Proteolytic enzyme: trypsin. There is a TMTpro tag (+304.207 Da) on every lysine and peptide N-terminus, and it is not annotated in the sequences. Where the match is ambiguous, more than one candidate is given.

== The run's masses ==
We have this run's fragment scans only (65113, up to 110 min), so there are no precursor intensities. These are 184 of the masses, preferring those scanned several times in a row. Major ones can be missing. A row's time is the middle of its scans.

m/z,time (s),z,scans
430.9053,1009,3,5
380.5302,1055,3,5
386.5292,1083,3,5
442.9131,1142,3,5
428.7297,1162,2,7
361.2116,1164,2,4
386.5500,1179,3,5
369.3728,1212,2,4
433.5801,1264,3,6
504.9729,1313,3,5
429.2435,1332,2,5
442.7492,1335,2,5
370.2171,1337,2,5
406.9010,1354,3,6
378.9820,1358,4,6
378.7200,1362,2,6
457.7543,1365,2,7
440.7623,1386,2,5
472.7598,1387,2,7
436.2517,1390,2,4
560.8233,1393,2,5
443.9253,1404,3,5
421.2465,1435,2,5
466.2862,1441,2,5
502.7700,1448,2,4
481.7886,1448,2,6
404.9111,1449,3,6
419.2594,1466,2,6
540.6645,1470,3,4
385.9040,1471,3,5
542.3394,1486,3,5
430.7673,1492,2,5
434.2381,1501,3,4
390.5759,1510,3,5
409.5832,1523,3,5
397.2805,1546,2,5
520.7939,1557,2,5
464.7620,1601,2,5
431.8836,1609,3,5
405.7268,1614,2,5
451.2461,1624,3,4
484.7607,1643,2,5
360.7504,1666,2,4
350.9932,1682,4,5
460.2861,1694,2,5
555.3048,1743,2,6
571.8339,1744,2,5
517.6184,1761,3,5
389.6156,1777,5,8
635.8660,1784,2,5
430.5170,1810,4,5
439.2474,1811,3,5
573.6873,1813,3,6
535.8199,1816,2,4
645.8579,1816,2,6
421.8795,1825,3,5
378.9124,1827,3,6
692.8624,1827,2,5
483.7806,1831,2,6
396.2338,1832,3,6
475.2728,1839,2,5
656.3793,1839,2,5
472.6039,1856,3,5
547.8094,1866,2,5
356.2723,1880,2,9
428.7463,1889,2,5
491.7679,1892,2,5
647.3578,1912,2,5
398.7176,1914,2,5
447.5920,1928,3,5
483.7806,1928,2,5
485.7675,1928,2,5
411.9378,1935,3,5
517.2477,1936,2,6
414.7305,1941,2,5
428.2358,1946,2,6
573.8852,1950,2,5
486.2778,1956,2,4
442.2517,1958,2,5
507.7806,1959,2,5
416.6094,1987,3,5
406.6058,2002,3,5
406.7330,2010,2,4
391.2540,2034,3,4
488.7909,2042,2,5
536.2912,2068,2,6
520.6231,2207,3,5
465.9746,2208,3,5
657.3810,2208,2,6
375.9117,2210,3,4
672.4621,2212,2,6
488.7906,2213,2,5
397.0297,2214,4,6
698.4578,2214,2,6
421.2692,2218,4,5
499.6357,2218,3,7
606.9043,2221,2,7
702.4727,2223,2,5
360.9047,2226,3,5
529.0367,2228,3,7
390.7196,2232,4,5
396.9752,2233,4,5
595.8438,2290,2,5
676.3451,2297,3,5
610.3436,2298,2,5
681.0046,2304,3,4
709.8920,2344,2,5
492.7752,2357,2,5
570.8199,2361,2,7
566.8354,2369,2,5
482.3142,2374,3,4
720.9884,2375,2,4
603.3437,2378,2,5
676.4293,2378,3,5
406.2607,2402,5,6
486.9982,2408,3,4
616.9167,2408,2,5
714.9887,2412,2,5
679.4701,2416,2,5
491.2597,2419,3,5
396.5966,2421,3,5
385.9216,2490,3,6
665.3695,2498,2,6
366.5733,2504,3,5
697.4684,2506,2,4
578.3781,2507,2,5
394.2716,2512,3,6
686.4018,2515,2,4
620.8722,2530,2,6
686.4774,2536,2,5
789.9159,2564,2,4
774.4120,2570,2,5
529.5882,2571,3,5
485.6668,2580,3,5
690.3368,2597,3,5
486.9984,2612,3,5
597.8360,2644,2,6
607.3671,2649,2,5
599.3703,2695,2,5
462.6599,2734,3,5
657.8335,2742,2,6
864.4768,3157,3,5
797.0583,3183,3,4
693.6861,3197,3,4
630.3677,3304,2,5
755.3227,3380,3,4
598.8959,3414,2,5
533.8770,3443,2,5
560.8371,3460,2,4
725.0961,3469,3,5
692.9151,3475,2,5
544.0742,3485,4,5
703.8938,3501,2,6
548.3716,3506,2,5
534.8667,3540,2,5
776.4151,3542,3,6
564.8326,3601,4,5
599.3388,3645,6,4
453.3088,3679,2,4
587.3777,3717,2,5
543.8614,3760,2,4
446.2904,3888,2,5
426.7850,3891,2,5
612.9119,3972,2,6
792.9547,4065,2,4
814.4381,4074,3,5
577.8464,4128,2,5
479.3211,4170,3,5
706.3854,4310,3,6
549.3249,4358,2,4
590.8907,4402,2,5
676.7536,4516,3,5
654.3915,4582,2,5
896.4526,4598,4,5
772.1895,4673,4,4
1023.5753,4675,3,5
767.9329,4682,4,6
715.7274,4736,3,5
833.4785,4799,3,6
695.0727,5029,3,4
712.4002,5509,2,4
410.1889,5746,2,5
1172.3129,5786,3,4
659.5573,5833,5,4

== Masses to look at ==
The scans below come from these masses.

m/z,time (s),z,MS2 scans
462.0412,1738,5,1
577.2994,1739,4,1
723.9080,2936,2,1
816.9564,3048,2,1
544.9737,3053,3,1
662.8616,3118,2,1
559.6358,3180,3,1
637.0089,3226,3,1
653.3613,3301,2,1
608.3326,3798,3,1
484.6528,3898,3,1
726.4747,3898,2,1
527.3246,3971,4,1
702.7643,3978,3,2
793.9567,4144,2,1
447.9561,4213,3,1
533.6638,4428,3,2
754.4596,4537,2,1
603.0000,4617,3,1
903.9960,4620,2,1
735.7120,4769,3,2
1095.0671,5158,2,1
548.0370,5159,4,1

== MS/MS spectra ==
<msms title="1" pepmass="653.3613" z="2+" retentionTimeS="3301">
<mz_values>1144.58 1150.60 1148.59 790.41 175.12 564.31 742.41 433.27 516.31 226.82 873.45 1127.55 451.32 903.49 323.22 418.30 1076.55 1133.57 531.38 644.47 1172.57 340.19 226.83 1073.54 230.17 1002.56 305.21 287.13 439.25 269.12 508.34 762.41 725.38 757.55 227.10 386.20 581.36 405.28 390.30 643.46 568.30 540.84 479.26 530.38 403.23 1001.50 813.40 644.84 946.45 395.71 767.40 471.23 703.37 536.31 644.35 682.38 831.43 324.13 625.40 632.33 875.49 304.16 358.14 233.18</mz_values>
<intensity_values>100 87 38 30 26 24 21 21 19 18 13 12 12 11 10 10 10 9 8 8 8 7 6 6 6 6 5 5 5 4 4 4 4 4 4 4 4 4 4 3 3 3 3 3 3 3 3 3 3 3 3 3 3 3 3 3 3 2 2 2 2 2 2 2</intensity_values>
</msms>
Interpretation: QMPEIVER
Chance of being right: 0.99
Peak identities:
ion	m/z
y1	175.12
y2-NH3	287.13
y2	304.16
cleaved tag	305.21
PEI internal	340.19
MPE internal	358.14
y3-NH3	386.20
y3	403.23
a1	405.28
b1	433.27
PEIV internal	439.25
MPEI internal	471.23
y4	516.31
a2	536.31
b2	564.31
PEIVE internal	568.30
precursor-H2O^2+	644.35
precursor-NH3^2+	644.84
y6-NH3	725.38
y6	742.41
a4	762.41
b4	790.41
y7	873.45
a5	875.49
b5	903.49
b6	1002.56

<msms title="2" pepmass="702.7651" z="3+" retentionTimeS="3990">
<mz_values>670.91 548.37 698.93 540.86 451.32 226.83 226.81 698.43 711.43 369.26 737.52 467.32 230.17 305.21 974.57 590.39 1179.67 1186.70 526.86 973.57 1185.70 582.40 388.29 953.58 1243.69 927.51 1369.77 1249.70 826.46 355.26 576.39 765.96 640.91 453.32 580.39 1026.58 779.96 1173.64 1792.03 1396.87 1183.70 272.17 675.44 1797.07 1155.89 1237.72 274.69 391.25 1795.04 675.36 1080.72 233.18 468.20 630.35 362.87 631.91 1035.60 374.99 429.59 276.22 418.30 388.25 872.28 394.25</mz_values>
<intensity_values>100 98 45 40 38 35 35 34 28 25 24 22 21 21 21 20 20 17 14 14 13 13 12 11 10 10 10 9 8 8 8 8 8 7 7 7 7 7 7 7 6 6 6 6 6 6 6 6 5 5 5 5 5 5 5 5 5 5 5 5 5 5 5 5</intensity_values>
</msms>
Interpretation: KPVFVTDYPK
Chance of being right: 0.99
Peak identities:
ion	m/z
y2^2+	274.69
cleaved tag	305.21
b1^2+	369.26
y1	451.32
b3^2+	467.32
b4^2+	540.86
y2	548.37
b5^2+	590.39
b6-H2O^2+	631.91
b6^2+	640.91
b7^2+	698.43
b7^2+ M+1	698.93
y3	711.43
b1	737.52
b8^2+	779.96
y4	826.46
y5	927.51
y6	1026.58
y7	1173.64
y9	1369.77

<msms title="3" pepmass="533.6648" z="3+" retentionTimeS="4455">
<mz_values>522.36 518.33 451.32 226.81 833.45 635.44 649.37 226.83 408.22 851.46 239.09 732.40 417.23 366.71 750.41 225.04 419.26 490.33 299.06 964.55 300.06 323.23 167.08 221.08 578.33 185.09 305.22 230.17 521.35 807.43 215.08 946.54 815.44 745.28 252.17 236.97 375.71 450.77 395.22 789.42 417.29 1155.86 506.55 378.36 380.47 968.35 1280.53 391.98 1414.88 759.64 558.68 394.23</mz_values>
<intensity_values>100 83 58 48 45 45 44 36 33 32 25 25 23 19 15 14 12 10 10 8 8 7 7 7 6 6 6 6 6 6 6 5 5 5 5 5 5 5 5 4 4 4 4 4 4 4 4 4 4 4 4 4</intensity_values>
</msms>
Interpretation: GGVMTTLIAK
Chance of being right: 0.99
Peak identities:
ion	m/z
cleaved tag	305.22
b2	419.26
y1	451.32
a3	490.33
b3	518.33
y2	522.36
y3	635.44
b4	649.37
b5-H2O	732.40
b5	750.41
b6-H2O	833.45
b6	851.46
b7	964.55

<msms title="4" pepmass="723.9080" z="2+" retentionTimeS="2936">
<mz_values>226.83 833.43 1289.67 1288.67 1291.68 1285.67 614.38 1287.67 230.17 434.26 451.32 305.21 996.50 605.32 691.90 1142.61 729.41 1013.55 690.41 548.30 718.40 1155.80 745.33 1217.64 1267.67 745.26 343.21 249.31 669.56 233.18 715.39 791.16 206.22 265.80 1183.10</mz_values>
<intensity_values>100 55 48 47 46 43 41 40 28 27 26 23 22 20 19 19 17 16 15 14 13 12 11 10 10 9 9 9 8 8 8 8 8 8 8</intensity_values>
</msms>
Interpretation: ENGIDYK
Chance of being right: 0.99
Peak identities:
ion	m/z
cleaved tag	305.21
b1	434.26
y1	451.32
b2	548.30
b3	605.32
y2	614.38
a4	690.41
precursor-NH3^2+	715.39
b4	718.40
y3	729.41
b5	833.43
b6	996.50
y6	1013.55

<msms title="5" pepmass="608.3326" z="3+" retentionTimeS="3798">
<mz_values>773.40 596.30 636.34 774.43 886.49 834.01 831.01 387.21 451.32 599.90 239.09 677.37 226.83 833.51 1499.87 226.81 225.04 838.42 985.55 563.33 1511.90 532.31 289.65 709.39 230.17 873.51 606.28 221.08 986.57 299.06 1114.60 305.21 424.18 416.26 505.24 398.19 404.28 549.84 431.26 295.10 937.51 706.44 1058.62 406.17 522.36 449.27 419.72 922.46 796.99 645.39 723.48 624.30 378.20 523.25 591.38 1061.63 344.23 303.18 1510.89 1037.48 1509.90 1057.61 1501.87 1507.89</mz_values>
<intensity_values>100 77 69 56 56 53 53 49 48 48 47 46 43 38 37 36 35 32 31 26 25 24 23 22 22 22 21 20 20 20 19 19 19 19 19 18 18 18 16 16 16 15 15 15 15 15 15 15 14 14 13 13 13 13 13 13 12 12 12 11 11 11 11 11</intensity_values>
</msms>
Interpretation: GSM(ox)IEVLHSNFIR
Chance of being right: 0.99
Peak identities:
ion	m/z
cleaved tag	305.21
y6-H2O^2+	378.20
y6^2+	387.21
b2-H2O	431.26
b2	449.27
b3-CH4SO	532.31
b3	596.30
y5	636.34
b4-CH4SO	645.39
b4	709.39
y6	773.40
b5-CH4SO	774.43
b5	838.42
y7	886.49
b6	937.51
y8	985.55
y9	1114.60

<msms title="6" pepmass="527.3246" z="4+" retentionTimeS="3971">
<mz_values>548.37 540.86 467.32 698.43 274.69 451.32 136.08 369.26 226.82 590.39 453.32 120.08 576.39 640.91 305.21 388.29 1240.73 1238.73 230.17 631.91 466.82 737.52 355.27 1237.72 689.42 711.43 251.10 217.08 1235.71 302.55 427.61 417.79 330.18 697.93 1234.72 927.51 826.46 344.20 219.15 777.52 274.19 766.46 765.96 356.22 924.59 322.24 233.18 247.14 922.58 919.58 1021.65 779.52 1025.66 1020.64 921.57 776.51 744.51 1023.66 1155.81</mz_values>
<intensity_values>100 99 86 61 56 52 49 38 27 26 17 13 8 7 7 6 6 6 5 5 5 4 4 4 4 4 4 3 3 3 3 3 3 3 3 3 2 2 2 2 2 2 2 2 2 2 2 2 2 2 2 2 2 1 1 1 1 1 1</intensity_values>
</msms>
Same neutral mass as scan 2, in a different charge state and at about the same time. Recurring here: scan 2's b6^2+, b7^2+, y1, y2, y2^2+, y3, y4 and y5.
Interpretation: KPVFVTDYPK
Chance of being right: 0.99
Peak identities:
ion	m/z
Imm-F	120.08
Imm-Y	136.08
TD internal	217.08
VF-CO internal	219.15
VF internal	247.14
y2^2+	274.69
cleaved tag	305.21
PVF internal	344.20
y3^2+	356.22
b1^2+	369.26
b2^2+	417.79
y1	451.32
b3^2+	467.32
b4^2+	540.86
y2	548.37
b5^2+	590.39
b6-H2O^2+	631.91
b6^2+	640.91
b7-H2O^2+	689.42
b7^2+	698.43
y3	711.43
b1	737.52
y4	826.46
y5	927.51

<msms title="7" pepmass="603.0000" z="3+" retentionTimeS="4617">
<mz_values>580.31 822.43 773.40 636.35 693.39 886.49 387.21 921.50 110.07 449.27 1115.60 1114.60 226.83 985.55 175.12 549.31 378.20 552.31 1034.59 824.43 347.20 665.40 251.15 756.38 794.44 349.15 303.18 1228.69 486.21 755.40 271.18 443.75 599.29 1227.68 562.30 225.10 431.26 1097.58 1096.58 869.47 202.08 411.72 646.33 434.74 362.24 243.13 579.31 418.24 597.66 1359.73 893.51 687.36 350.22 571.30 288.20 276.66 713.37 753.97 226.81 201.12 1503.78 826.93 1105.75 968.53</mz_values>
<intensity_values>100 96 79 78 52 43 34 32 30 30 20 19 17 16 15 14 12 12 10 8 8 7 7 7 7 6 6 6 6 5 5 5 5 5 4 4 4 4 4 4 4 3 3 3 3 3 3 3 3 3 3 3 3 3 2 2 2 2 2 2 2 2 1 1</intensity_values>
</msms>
Compared with scan 5, this peptide measures about 16.00 Da lighter. Recurring here: that scan's b2, y5, y6, y6^2+, y7, y8 and y9. Shifted by that mass: that scan's b3 to 580.31, b4 to 693.39, b5 to 822.43, b6 to 921.50.
Interpretation: GSMIEVLHSNFIR
Chance of being right: 0.99
Peak identities:
ion	m/z
Imm-H	110.07
y1	175.12
SN internal	202.08
HS internal	225.10
IE internal	243.13
LH internal	251.15
y2-NH3	271.18
y2	288.20
SNF internal	349.15
VLH internal	350.22
b1	362.24
y6-H2O^2+	378.20
y6^2+	387.21
y3-NH3	418.24
b2-H2O	431.26
y7-H2O^2+	434.74
y7^2+	443.75
b2	449.27
HSNF internal	486.21
y4	549.31
a3	552.31
b3-H2O	562.30
b3	580.31
y5	636.35
a4	665.40
b4	693.39
y6-H2O	755.40
y6-NH3	756.38
y6	773.40
a5	794.44
b5	822.43
y7	886.49
a6	893.51
b6	921.50
y8-NH3	968.53
y8	985.55
b7	1034.59
y9-H2O	1096.58
y9-H2O M+1	1097.58
y9	1114.60
y9 M+1	1115.60
y10	1227.68
y10 M+1	1228.69

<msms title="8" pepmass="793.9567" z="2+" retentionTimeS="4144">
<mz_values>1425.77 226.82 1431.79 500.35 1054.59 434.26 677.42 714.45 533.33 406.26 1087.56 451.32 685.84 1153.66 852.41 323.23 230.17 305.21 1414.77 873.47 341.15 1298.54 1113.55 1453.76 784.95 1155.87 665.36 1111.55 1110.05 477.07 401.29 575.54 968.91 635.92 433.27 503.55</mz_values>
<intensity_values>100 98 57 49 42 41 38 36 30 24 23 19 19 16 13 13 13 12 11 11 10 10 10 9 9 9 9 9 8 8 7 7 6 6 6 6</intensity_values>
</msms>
Interpretation: EVPQDVDVIIR
Chance of being right: 0.99
Peak identities:
ion	m/z
cleaved tag	305.21
PQD internal	341.15
y3	401.29
a1	406.26
b1	434.26
y4	500.35
b2	533.33
y6	714.45
precursor-H2O^2+	784.95
b5	873.47
y9	1054.59
b7	1087.56
y10	1153.66

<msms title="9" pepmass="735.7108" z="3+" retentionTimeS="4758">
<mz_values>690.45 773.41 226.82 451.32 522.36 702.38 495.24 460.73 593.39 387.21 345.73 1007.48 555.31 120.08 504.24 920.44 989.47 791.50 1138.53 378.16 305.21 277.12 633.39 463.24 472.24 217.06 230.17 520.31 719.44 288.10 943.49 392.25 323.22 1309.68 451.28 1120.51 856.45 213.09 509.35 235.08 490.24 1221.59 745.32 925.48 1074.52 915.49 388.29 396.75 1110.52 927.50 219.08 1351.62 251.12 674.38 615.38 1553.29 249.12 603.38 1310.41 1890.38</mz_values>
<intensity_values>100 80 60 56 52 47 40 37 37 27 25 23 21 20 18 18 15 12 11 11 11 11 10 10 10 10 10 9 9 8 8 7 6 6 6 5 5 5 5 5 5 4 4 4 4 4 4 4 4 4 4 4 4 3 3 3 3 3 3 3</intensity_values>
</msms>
Interpretation: SYFAM(ox)SMFETPAAK
Chance of being right: 0.99
Peak identities:
ion	m/z
Imm-F	120.08
M(ox)S-H2O internal	217.06
AM(ox) internal	219.08
M(ox)S internal	235.08
FE-CO internal	249.12
FE internal	277.12
cleaved tag	305.21
y4^2+	345.73
FET internal	378.16
b1	392.25
y1	451.32
y2	522.36
b2	555.31
y3	593.39
a3	674.38
y4	690.45
b3	702.38
b4	773.41
y5	791.50
b5-CH4SO	856.45
b5	920.44
b6-CH4SO	943.49
b6-H2O	989.47
b6	1007.48
b7-CH4SO	1074.52
a7	1110.52
b7-H2O	1120.51
b7	1138.53
b8-CH4SO	1221.59

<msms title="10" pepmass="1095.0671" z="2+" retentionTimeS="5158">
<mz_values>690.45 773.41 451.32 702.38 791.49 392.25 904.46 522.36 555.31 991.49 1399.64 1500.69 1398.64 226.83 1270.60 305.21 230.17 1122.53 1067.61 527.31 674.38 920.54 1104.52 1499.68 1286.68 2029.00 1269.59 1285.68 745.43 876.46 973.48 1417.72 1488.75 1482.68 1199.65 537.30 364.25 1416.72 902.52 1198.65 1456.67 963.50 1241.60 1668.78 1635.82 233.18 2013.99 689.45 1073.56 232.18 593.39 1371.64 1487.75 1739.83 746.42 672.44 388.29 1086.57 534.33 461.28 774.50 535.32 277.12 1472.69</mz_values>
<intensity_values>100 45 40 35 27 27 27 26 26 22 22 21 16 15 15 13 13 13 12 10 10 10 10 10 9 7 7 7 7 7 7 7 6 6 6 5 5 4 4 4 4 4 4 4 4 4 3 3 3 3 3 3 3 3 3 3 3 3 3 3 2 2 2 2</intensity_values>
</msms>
Compared with scan 9, the neutral mass is about 15.99 Da lighter. The peaks in common include scan 9's b2, b3, b4, y1, y2, y3, y4 and y5. Shifted by that mass: that scan's b5 to 904.46, b6 to 991.49, b7 to 1122.53.
Interpretation: SYFAMSMFETPAAK
Chance of being right: 0.99
Peak identities:
ion	m/z
FE internal	277.12
cleaved tag	305.21
a1	364.25
b1	392.25
y1	451.32
y2	522.36
a2	527.31
b2-H2O	537.30
b2	555.31
y3	593.39
y4-H2O	672.44
a3	674.38
y4	690.45
b3	702.38
b4	773.41
y5	791.49
a5	876.46
y6-H2O	902.52
b5	904.46
y6	920.54
a6	963.50
b6-H2O	973.48
b6	991.49
y7	1067.61
b7-H2O	1104.52
b7	1122.53
y8	1198.65
y8 M+1	1199.65
a8	1241.60
b8	1269.59
y9	1285.68
y9 M+1	1286.68
b9	1398.64
b9 M+1	1399.64
y10	1416.72
y10 M+1	1417.72
y11	1487.75
b10	1499.68

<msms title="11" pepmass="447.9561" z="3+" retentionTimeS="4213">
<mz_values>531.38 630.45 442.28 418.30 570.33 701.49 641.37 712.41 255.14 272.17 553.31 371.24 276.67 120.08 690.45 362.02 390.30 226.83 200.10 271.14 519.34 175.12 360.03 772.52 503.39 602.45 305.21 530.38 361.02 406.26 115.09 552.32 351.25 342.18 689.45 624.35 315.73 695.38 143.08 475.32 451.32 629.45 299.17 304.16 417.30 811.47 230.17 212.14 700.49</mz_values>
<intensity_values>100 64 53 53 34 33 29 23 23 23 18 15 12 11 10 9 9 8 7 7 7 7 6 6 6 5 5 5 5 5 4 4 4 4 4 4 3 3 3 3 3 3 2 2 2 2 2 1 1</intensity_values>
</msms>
Interpretation: LLVAAQAVPR
Chance of being right: 0.99
Peak identities:
ion	m/z
AA-CO internal	115.09
AA internal	143.08
y1	175.12
AQ internal	200.10
y2-NH3	255.14
AAQ internal	271.14
y2	272.17
QAV internal	299.17
cleaved tag	305.21
AAQA internal	342.18
y3	371.24
a1	390.30
b1	418.30
y4	442.28
a2	503.39
b2	531.38
y5-NH3	553.31
y5	570.33
a3	602.45
y6-NH3	624.35
b3	630.45
y6	641.37
y7-NH3	695.38
b4	701.49
y7	712.41
b5	772.52
y8	811.47

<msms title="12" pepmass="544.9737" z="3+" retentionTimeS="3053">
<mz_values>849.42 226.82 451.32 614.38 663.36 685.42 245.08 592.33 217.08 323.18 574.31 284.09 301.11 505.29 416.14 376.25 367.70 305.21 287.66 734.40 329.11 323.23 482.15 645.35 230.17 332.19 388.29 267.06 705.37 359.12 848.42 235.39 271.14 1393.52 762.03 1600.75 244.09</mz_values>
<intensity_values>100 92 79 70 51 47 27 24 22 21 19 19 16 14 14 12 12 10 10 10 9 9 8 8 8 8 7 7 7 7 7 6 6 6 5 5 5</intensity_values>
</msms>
Interpretation: AESAADVAYK
Chance of being right: 0.99
Peak identities:
ion	m/z
ES internal	217.08
cleaved tag	305.21
b1	376.25
y1	451.32
b2	505.29
b3-H2O	574.31
b3	592.33
y2	614.38
b4-H2O	645.35
b4	663.36
y3	685.42
b5	734.40
b6	849.42

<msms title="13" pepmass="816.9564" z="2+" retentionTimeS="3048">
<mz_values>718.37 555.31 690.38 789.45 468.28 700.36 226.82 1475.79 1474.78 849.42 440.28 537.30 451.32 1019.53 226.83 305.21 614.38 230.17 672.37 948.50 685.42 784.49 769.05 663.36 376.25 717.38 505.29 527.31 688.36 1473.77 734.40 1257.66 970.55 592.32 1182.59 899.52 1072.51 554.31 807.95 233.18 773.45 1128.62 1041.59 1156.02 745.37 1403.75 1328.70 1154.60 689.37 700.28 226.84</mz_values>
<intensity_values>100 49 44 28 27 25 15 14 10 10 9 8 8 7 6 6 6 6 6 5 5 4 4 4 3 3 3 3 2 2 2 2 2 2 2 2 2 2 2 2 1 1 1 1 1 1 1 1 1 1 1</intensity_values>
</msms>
The same neutral mass as scan 12, at another charge and at about the same time. Recurring here: that scan's b2, b3, b4, b5, b6, y1, y2 and y3.
Interpretation: AESAADVAYK
Chance of being right: 0.99
Peak identities:
ion	m/z
cleaved tag	305.21
b1	376.25
y1	451.32
b2	505.29
b3	592.32
y2	614.38
b4	663.36
y3	685.42
b5	734.40
y4	784.49
precursor-H2O^2+	807.95
b6	849.42
y5	899.52
b7	948.50
y6	970.55
b8	1019.53
y7	1041.59
y8	1128.62
a9	1154.60
b9	1182.59
y9	1257.66

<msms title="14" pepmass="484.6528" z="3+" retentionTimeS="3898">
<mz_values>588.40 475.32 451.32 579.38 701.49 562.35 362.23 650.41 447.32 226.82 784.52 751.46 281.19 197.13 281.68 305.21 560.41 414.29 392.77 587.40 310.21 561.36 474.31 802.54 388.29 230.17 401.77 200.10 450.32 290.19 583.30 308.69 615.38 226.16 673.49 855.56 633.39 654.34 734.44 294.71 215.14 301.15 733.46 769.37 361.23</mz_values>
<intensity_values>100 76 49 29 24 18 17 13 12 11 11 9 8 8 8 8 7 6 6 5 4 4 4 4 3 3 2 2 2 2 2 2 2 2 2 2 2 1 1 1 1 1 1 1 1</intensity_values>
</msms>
Interpretation: GIILTAQK
Chance of being right: 0.99
Peak identities:
ion	m/z
LT-H2O internal	197.13
AQ internal	200.10
LT internal	215.14
y1^2+	226.16
y2-NH3^2+	281.68
y2^2+	290.19
TAQ internal	301.15
cleaved tag	305.21
b1	362.23
a2	447.32
y1	451.32
b2	475.32
a3	560.41
y2-H2O	561.36
y2-NH3	562.35
y2	579.38
b3	588.40
y3-NH3	633.39
y3	650.41
a4	673.49
b4	701.49
y4-H2O	733.46
y4-NH3	734.44
y4	751.46
b5-H2O	784.52
b5	802.54
b6-H2O	855.56

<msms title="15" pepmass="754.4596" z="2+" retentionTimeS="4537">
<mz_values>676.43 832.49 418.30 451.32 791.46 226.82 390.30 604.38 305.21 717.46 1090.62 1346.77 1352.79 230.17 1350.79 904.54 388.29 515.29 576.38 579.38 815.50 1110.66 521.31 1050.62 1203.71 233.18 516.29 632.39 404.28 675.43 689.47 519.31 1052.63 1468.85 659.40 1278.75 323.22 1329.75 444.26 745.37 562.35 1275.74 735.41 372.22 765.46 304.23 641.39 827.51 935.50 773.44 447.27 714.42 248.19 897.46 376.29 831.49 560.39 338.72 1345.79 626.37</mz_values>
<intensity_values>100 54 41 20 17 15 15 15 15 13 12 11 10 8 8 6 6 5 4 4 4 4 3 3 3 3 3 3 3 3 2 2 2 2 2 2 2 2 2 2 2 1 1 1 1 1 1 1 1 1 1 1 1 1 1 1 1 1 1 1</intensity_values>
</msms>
Interpretation: IWLDPQK
Chance of being right: 0.99
Peak identities:
ion	m/z
cleaved tag	305.21
a1	390.30
b1	418.30
y5-NH3^2+	444.26
y1	451.32
y2-NH3	562.35
a2	576.38
y2	579.38
b2	604.38
y3-NH3	659.40
y3	676.43
a3	689.47
b3	717.46
y4-H2O	773.44
y4	791.46
b4	832.49
y5	904.54
y6	1090.62

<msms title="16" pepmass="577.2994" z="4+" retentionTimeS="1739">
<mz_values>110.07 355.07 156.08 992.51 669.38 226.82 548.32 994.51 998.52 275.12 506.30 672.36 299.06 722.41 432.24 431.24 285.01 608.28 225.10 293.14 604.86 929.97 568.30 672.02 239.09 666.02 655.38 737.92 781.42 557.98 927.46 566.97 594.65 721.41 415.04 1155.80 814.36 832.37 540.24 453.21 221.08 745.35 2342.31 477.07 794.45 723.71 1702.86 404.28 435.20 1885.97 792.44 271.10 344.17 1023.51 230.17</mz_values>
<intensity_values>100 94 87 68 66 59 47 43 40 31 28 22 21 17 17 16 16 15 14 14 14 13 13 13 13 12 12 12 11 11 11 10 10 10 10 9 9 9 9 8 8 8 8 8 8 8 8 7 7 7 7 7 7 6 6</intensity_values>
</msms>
Interpretation: KNEDIEHSHTVDHH
Chance of being right: 0.99
Peak identities:
ion	m/z
Imm-H	110.07
y1	156.08
y2-H2O	275.12
y2	293.14
HTVD internal	453.21
b4^2+	548.32
b9^3+	566.97
b5^2+	604.86
y5	608.28
b6^2+	669.38
b12^3+	672.02
b12^3+ M+1	672.36
b7^2+	737.92
b8^2+	781.42
y7-H2O	814.36
y7	832.37
b12-H2O^2+	998.52

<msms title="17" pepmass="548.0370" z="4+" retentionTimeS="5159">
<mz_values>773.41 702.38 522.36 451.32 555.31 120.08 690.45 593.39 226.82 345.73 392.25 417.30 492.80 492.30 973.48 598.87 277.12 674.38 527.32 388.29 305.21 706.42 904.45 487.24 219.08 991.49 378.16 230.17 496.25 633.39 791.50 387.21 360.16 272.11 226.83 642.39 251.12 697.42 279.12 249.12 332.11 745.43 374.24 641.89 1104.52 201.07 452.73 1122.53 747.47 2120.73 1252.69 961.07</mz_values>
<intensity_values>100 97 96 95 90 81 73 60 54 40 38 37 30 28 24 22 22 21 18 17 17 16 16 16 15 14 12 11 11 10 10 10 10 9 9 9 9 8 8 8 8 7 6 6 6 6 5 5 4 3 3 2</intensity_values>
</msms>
Same neutral mass as scan 10, at another charge and at about the same time. The peaks in common include scan 10's b5, b6, b7, y1, y2, y3, y4 and y5.
Interpretation: SYFAMSMFETPAAK
Chance of being right: 0.99
Peak identities:
ion	m/z
Imm-F	120.08
MS-H2O internal	201.07
MS internal	219.08
FE-CO internal	249.12
MF-CO internal	251.12
FE internal	277.12
MF internal	279.12
cleaved tag	305.21
y4^2+	345.73
FET-H2O internal	360.16
FET internal	378.16
b1	392.25
y1	451.32
y2	522.36
a2	527.32
b2	555.31
y3	593.39
a3	674.38
y4	690.45
b3	702.38
b4	773.41
y5	791.50
b5	904.45
b6-H2O	973.48
b6	991.49
b7-H2O	1104.52
b7	1122.53

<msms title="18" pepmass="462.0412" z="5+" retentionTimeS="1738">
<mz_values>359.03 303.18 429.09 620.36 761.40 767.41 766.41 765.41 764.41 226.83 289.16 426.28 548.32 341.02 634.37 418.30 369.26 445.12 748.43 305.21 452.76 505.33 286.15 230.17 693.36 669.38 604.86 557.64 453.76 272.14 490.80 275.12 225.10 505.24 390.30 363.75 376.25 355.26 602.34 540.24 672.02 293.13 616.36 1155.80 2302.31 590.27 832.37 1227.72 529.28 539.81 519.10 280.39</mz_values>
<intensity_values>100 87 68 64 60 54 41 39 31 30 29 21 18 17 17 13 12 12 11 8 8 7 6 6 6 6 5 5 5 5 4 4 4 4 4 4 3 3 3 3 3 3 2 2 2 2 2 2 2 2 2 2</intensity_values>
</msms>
The same neutral mass as scan 16, in a different charge state and at about the same time. Recurring here: scan 16's b4^2+, b5^2+, b6^2+, b12^3+, y2 and y7.
Interpretation: KNEDIEHSHTVDHH
Chance of being right: 0.90
Peak identities:
ion	m/z
y2-H2O	275.12
y2	293.13
cleaved tag	305.21
b1^2+	369.26
b2^2+	426.28
b3^2+	490.80
b4-NH3^2+	539.81
b4^2+	548.32
y5-H2O	590.27
b5^2+	604.86
b6^2+	669.38
b12^3+	672.02
y7	832.37

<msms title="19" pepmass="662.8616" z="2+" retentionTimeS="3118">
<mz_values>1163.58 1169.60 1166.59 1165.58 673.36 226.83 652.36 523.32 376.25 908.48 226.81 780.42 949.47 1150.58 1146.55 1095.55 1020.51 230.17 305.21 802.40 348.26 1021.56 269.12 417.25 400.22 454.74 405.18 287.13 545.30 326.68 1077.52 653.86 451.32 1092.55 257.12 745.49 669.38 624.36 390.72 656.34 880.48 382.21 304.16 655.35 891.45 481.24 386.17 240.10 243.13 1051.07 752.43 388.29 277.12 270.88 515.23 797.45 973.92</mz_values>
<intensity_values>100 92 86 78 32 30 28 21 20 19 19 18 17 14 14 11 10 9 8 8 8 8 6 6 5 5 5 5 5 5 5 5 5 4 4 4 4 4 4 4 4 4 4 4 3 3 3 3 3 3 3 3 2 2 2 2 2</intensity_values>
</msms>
Interpretation: AFEQQLER
Chance of being right: 0.99
Peak identities:
ion	m/z
y2-NH3	287.13
y2	304.16
cleaved tag	305.21
a1	348.26
b1	376.25
EQQ internal	386.17
y3-NH3	400.22
FEQ internal	405.18
y3	417.25
b2	523.32
y4	545.30
a3	624.36
b3	652.36
precursor-H2O^2+	653.86
y5-H2O	655.35
y5-NH3	656.34
y5	673.36
b4	780.42
y6	802.40
a5	880.48
b5-NH3	891.45
b5	908.48
y7	949.47
b6	1021.56

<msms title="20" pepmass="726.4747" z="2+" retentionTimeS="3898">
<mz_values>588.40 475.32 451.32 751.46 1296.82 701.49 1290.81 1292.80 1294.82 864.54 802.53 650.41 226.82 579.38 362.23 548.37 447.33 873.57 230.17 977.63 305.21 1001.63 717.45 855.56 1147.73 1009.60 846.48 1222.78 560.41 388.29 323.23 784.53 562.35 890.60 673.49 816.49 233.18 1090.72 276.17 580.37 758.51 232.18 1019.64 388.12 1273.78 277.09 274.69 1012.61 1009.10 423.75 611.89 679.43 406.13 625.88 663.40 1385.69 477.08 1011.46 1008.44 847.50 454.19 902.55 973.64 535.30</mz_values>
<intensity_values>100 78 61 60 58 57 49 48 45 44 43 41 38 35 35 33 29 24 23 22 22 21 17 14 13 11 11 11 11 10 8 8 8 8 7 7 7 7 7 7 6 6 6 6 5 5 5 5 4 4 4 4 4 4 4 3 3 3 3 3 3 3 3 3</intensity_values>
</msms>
The same neutral mass as scan 14, at another charge and at about the same time. Shared peaks include that scan's b2, b3, b4, b5, y1, y2, y3 and y4.
Interpretation: GIILTAQK
Chance of being right: 0.99
Peak identities:
ion	m/z
cleaved tag	305.21
b1	362.23
a2	447.33
y1	451.32
b2	475.32
a3	560.41
y2-NH3	562.35
y2	579.38
b3	588.40
y3	650.41
a4	673.49
b4	701.49
y4	751.46
b5-H2O	784.53
b5	802.53
b6-H2O	855.56
y5	864.54
b6	873.57
a7	973.64
y6	977.63
b7	1001.63
y7	1090.72

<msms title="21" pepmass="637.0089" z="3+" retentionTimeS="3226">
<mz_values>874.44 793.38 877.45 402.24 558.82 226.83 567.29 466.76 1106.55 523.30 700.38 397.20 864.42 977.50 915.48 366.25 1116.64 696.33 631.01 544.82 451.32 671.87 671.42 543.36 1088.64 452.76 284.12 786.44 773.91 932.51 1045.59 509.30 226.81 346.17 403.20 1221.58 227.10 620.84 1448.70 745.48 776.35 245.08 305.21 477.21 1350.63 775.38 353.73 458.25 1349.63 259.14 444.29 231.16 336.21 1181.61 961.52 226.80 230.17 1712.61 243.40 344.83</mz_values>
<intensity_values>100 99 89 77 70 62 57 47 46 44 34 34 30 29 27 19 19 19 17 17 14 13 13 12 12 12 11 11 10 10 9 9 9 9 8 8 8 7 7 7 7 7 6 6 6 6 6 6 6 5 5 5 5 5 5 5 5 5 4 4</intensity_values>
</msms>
Interpretation: RVQDELAPEGFSTR
Chance of being right: 0.99
Peak identities:
ion	m/z
PE internal	227.10
b1^2+	231.16
DE internal	245.08
y2-NH3	259.14
PEG internal	284.12
cleaved tag	305.21
b3-NH3^2+	336.21
y3-NH3	346.17
y7^2+	397.20
b4^2+	402.24
b5-NH3^2+	458.25
b5^2+	466.76
b6^2+	523.30
b2-NH3	543.36
b7^2+	558.82
y5	567.29
precursor-H2O^3+	631.01
b3-NH3	671.42
b9^2+	671.87
y6	696.33
b10^2+	700.38
b11^2+	773.91
y7-H2O	775.38
y7-NH3	776.35
b4-NH3	786.44
y7	793.38
y8	864.42
b5-NH3	915.48
b5	932.51
y9	977.50
b6	1045.59
y10	1106.55
y11	1221.58
y12	1349.63
y12 M+1	1350.63
y13	1448.70

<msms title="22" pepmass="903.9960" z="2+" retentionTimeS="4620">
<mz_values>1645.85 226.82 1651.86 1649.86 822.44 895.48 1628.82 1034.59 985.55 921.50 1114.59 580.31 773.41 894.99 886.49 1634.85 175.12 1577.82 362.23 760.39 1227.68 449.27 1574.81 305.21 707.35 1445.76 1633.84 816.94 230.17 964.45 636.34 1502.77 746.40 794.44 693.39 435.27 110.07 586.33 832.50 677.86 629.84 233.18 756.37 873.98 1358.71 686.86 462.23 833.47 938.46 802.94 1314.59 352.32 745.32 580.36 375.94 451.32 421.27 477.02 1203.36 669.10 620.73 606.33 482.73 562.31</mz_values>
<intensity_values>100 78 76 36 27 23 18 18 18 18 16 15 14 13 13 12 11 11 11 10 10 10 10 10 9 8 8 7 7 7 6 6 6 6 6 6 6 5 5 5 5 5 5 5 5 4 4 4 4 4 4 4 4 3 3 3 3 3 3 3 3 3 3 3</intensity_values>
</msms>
The same neutral mass as scan 7, in a different charge state and at about the same time. The peaks in common include that scan's b7, y1, y5, y6, y7, y8, y9 and y10.
Interpretation: GSMIEVLHSNFIR
Chance of being right: 0.99
Peak identities:
ion	m/z
Imm-H	110.07
y1	175.12
cleaved tag	305.21
b1	362.23
a2	421.27
y3	435.27
b2	449.27
SNFI internal	462.23
b3	580.31
b8^2+	586.33
b9^2+	629.84
y5	636.34
b10-H2O^2+	677.86
b10^2+	686.86
b4	693.39
y6-NH3	756.37
b11^2+	760.39
y6	773.41
a5	794.44
b12^2+	816.94
b5	822.44
y7	886.49
precursor-H2O^2+	894.99
precursor-NH3^2+	895.48
b6	921.50
y8	985.55
b7	1034.59
y9	1114.59
y10	1227.68
y11	1358.71
y12	1445.76
b11-NH3	1502.77

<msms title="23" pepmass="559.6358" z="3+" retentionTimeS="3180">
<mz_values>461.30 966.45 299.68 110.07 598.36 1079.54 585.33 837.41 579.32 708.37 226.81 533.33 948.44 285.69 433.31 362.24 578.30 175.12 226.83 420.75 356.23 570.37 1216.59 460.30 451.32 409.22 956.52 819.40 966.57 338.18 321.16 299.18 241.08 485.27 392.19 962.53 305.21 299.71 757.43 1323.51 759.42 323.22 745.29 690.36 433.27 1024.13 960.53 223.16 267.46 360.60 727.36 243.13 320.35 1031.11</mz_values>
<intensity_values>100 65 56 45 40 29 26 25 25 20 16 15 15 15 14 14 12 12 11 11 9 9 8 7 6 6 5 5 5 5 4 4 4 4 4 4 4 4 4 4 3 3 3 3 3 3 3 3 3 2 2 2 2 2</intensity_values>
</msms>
Interpretation: GVHIEEEGLAYR
Chance of being right: 0.99
Peak identities:
ion	m/z
Imm-H	110.07
y1	175.12
IE internal	243.13
b3^2+	299.68
cleaved tag	305.21
y2-NH3	321.16
y2	338.18
b4^2+	356.23
b1	362.24
y3-NH3	392.19
y3	409.22
b5^2+	420.75
a2	433.31
b2	461.30
b6^2+	485.27
a3	570.37
b8^2+	578.30
y5	579.32
b3	598.36
y6-H2O	690.36
y6	708.37
y7-H2O	819.40
y7	837.41
y8-H2O	948.44
y8	966.45
y9	1079.54
y10	1216.59

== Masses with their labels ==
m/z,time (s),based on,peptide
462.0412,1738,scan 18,KNEDIEHSHTVDHH
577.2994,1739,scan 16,KNEDIEHSHTVDHH
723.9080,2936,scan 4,ENGIDYK
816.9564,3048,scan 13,AESAADVAYK
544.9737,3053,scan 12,AESAADVAYK
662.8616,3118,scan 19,AFEQQLER
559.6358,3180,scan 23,GVHIEEEGLAYR
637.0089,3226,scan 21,RVQDELAPEGFSTR
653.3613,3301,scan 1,QMPEIVER
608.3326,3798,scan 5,GSM(ox)IEVLHSNFIR
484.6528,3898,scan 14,GIILTAQK
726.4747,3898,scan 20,GIILTAQK
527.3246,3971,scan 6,KPVFVTDYPK
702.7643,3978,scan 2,KPVFVTDYPK
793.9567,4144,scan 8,EVPQDVDVIIR
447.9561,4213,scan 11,LLVAAQAVPR
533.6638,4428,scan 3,GGVMTTLIAK
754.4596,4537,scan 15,IWLDPQK
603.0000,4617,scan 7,GSMIEVLHSNFIR
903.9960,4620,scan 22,GSMIEVLHSNFIR
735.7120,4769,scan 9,SYFAM(ox)SMFETPAAK
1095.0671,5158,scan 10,SYFAMSMFETPAAK
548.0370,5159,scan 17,SYFAMSMFETPAAK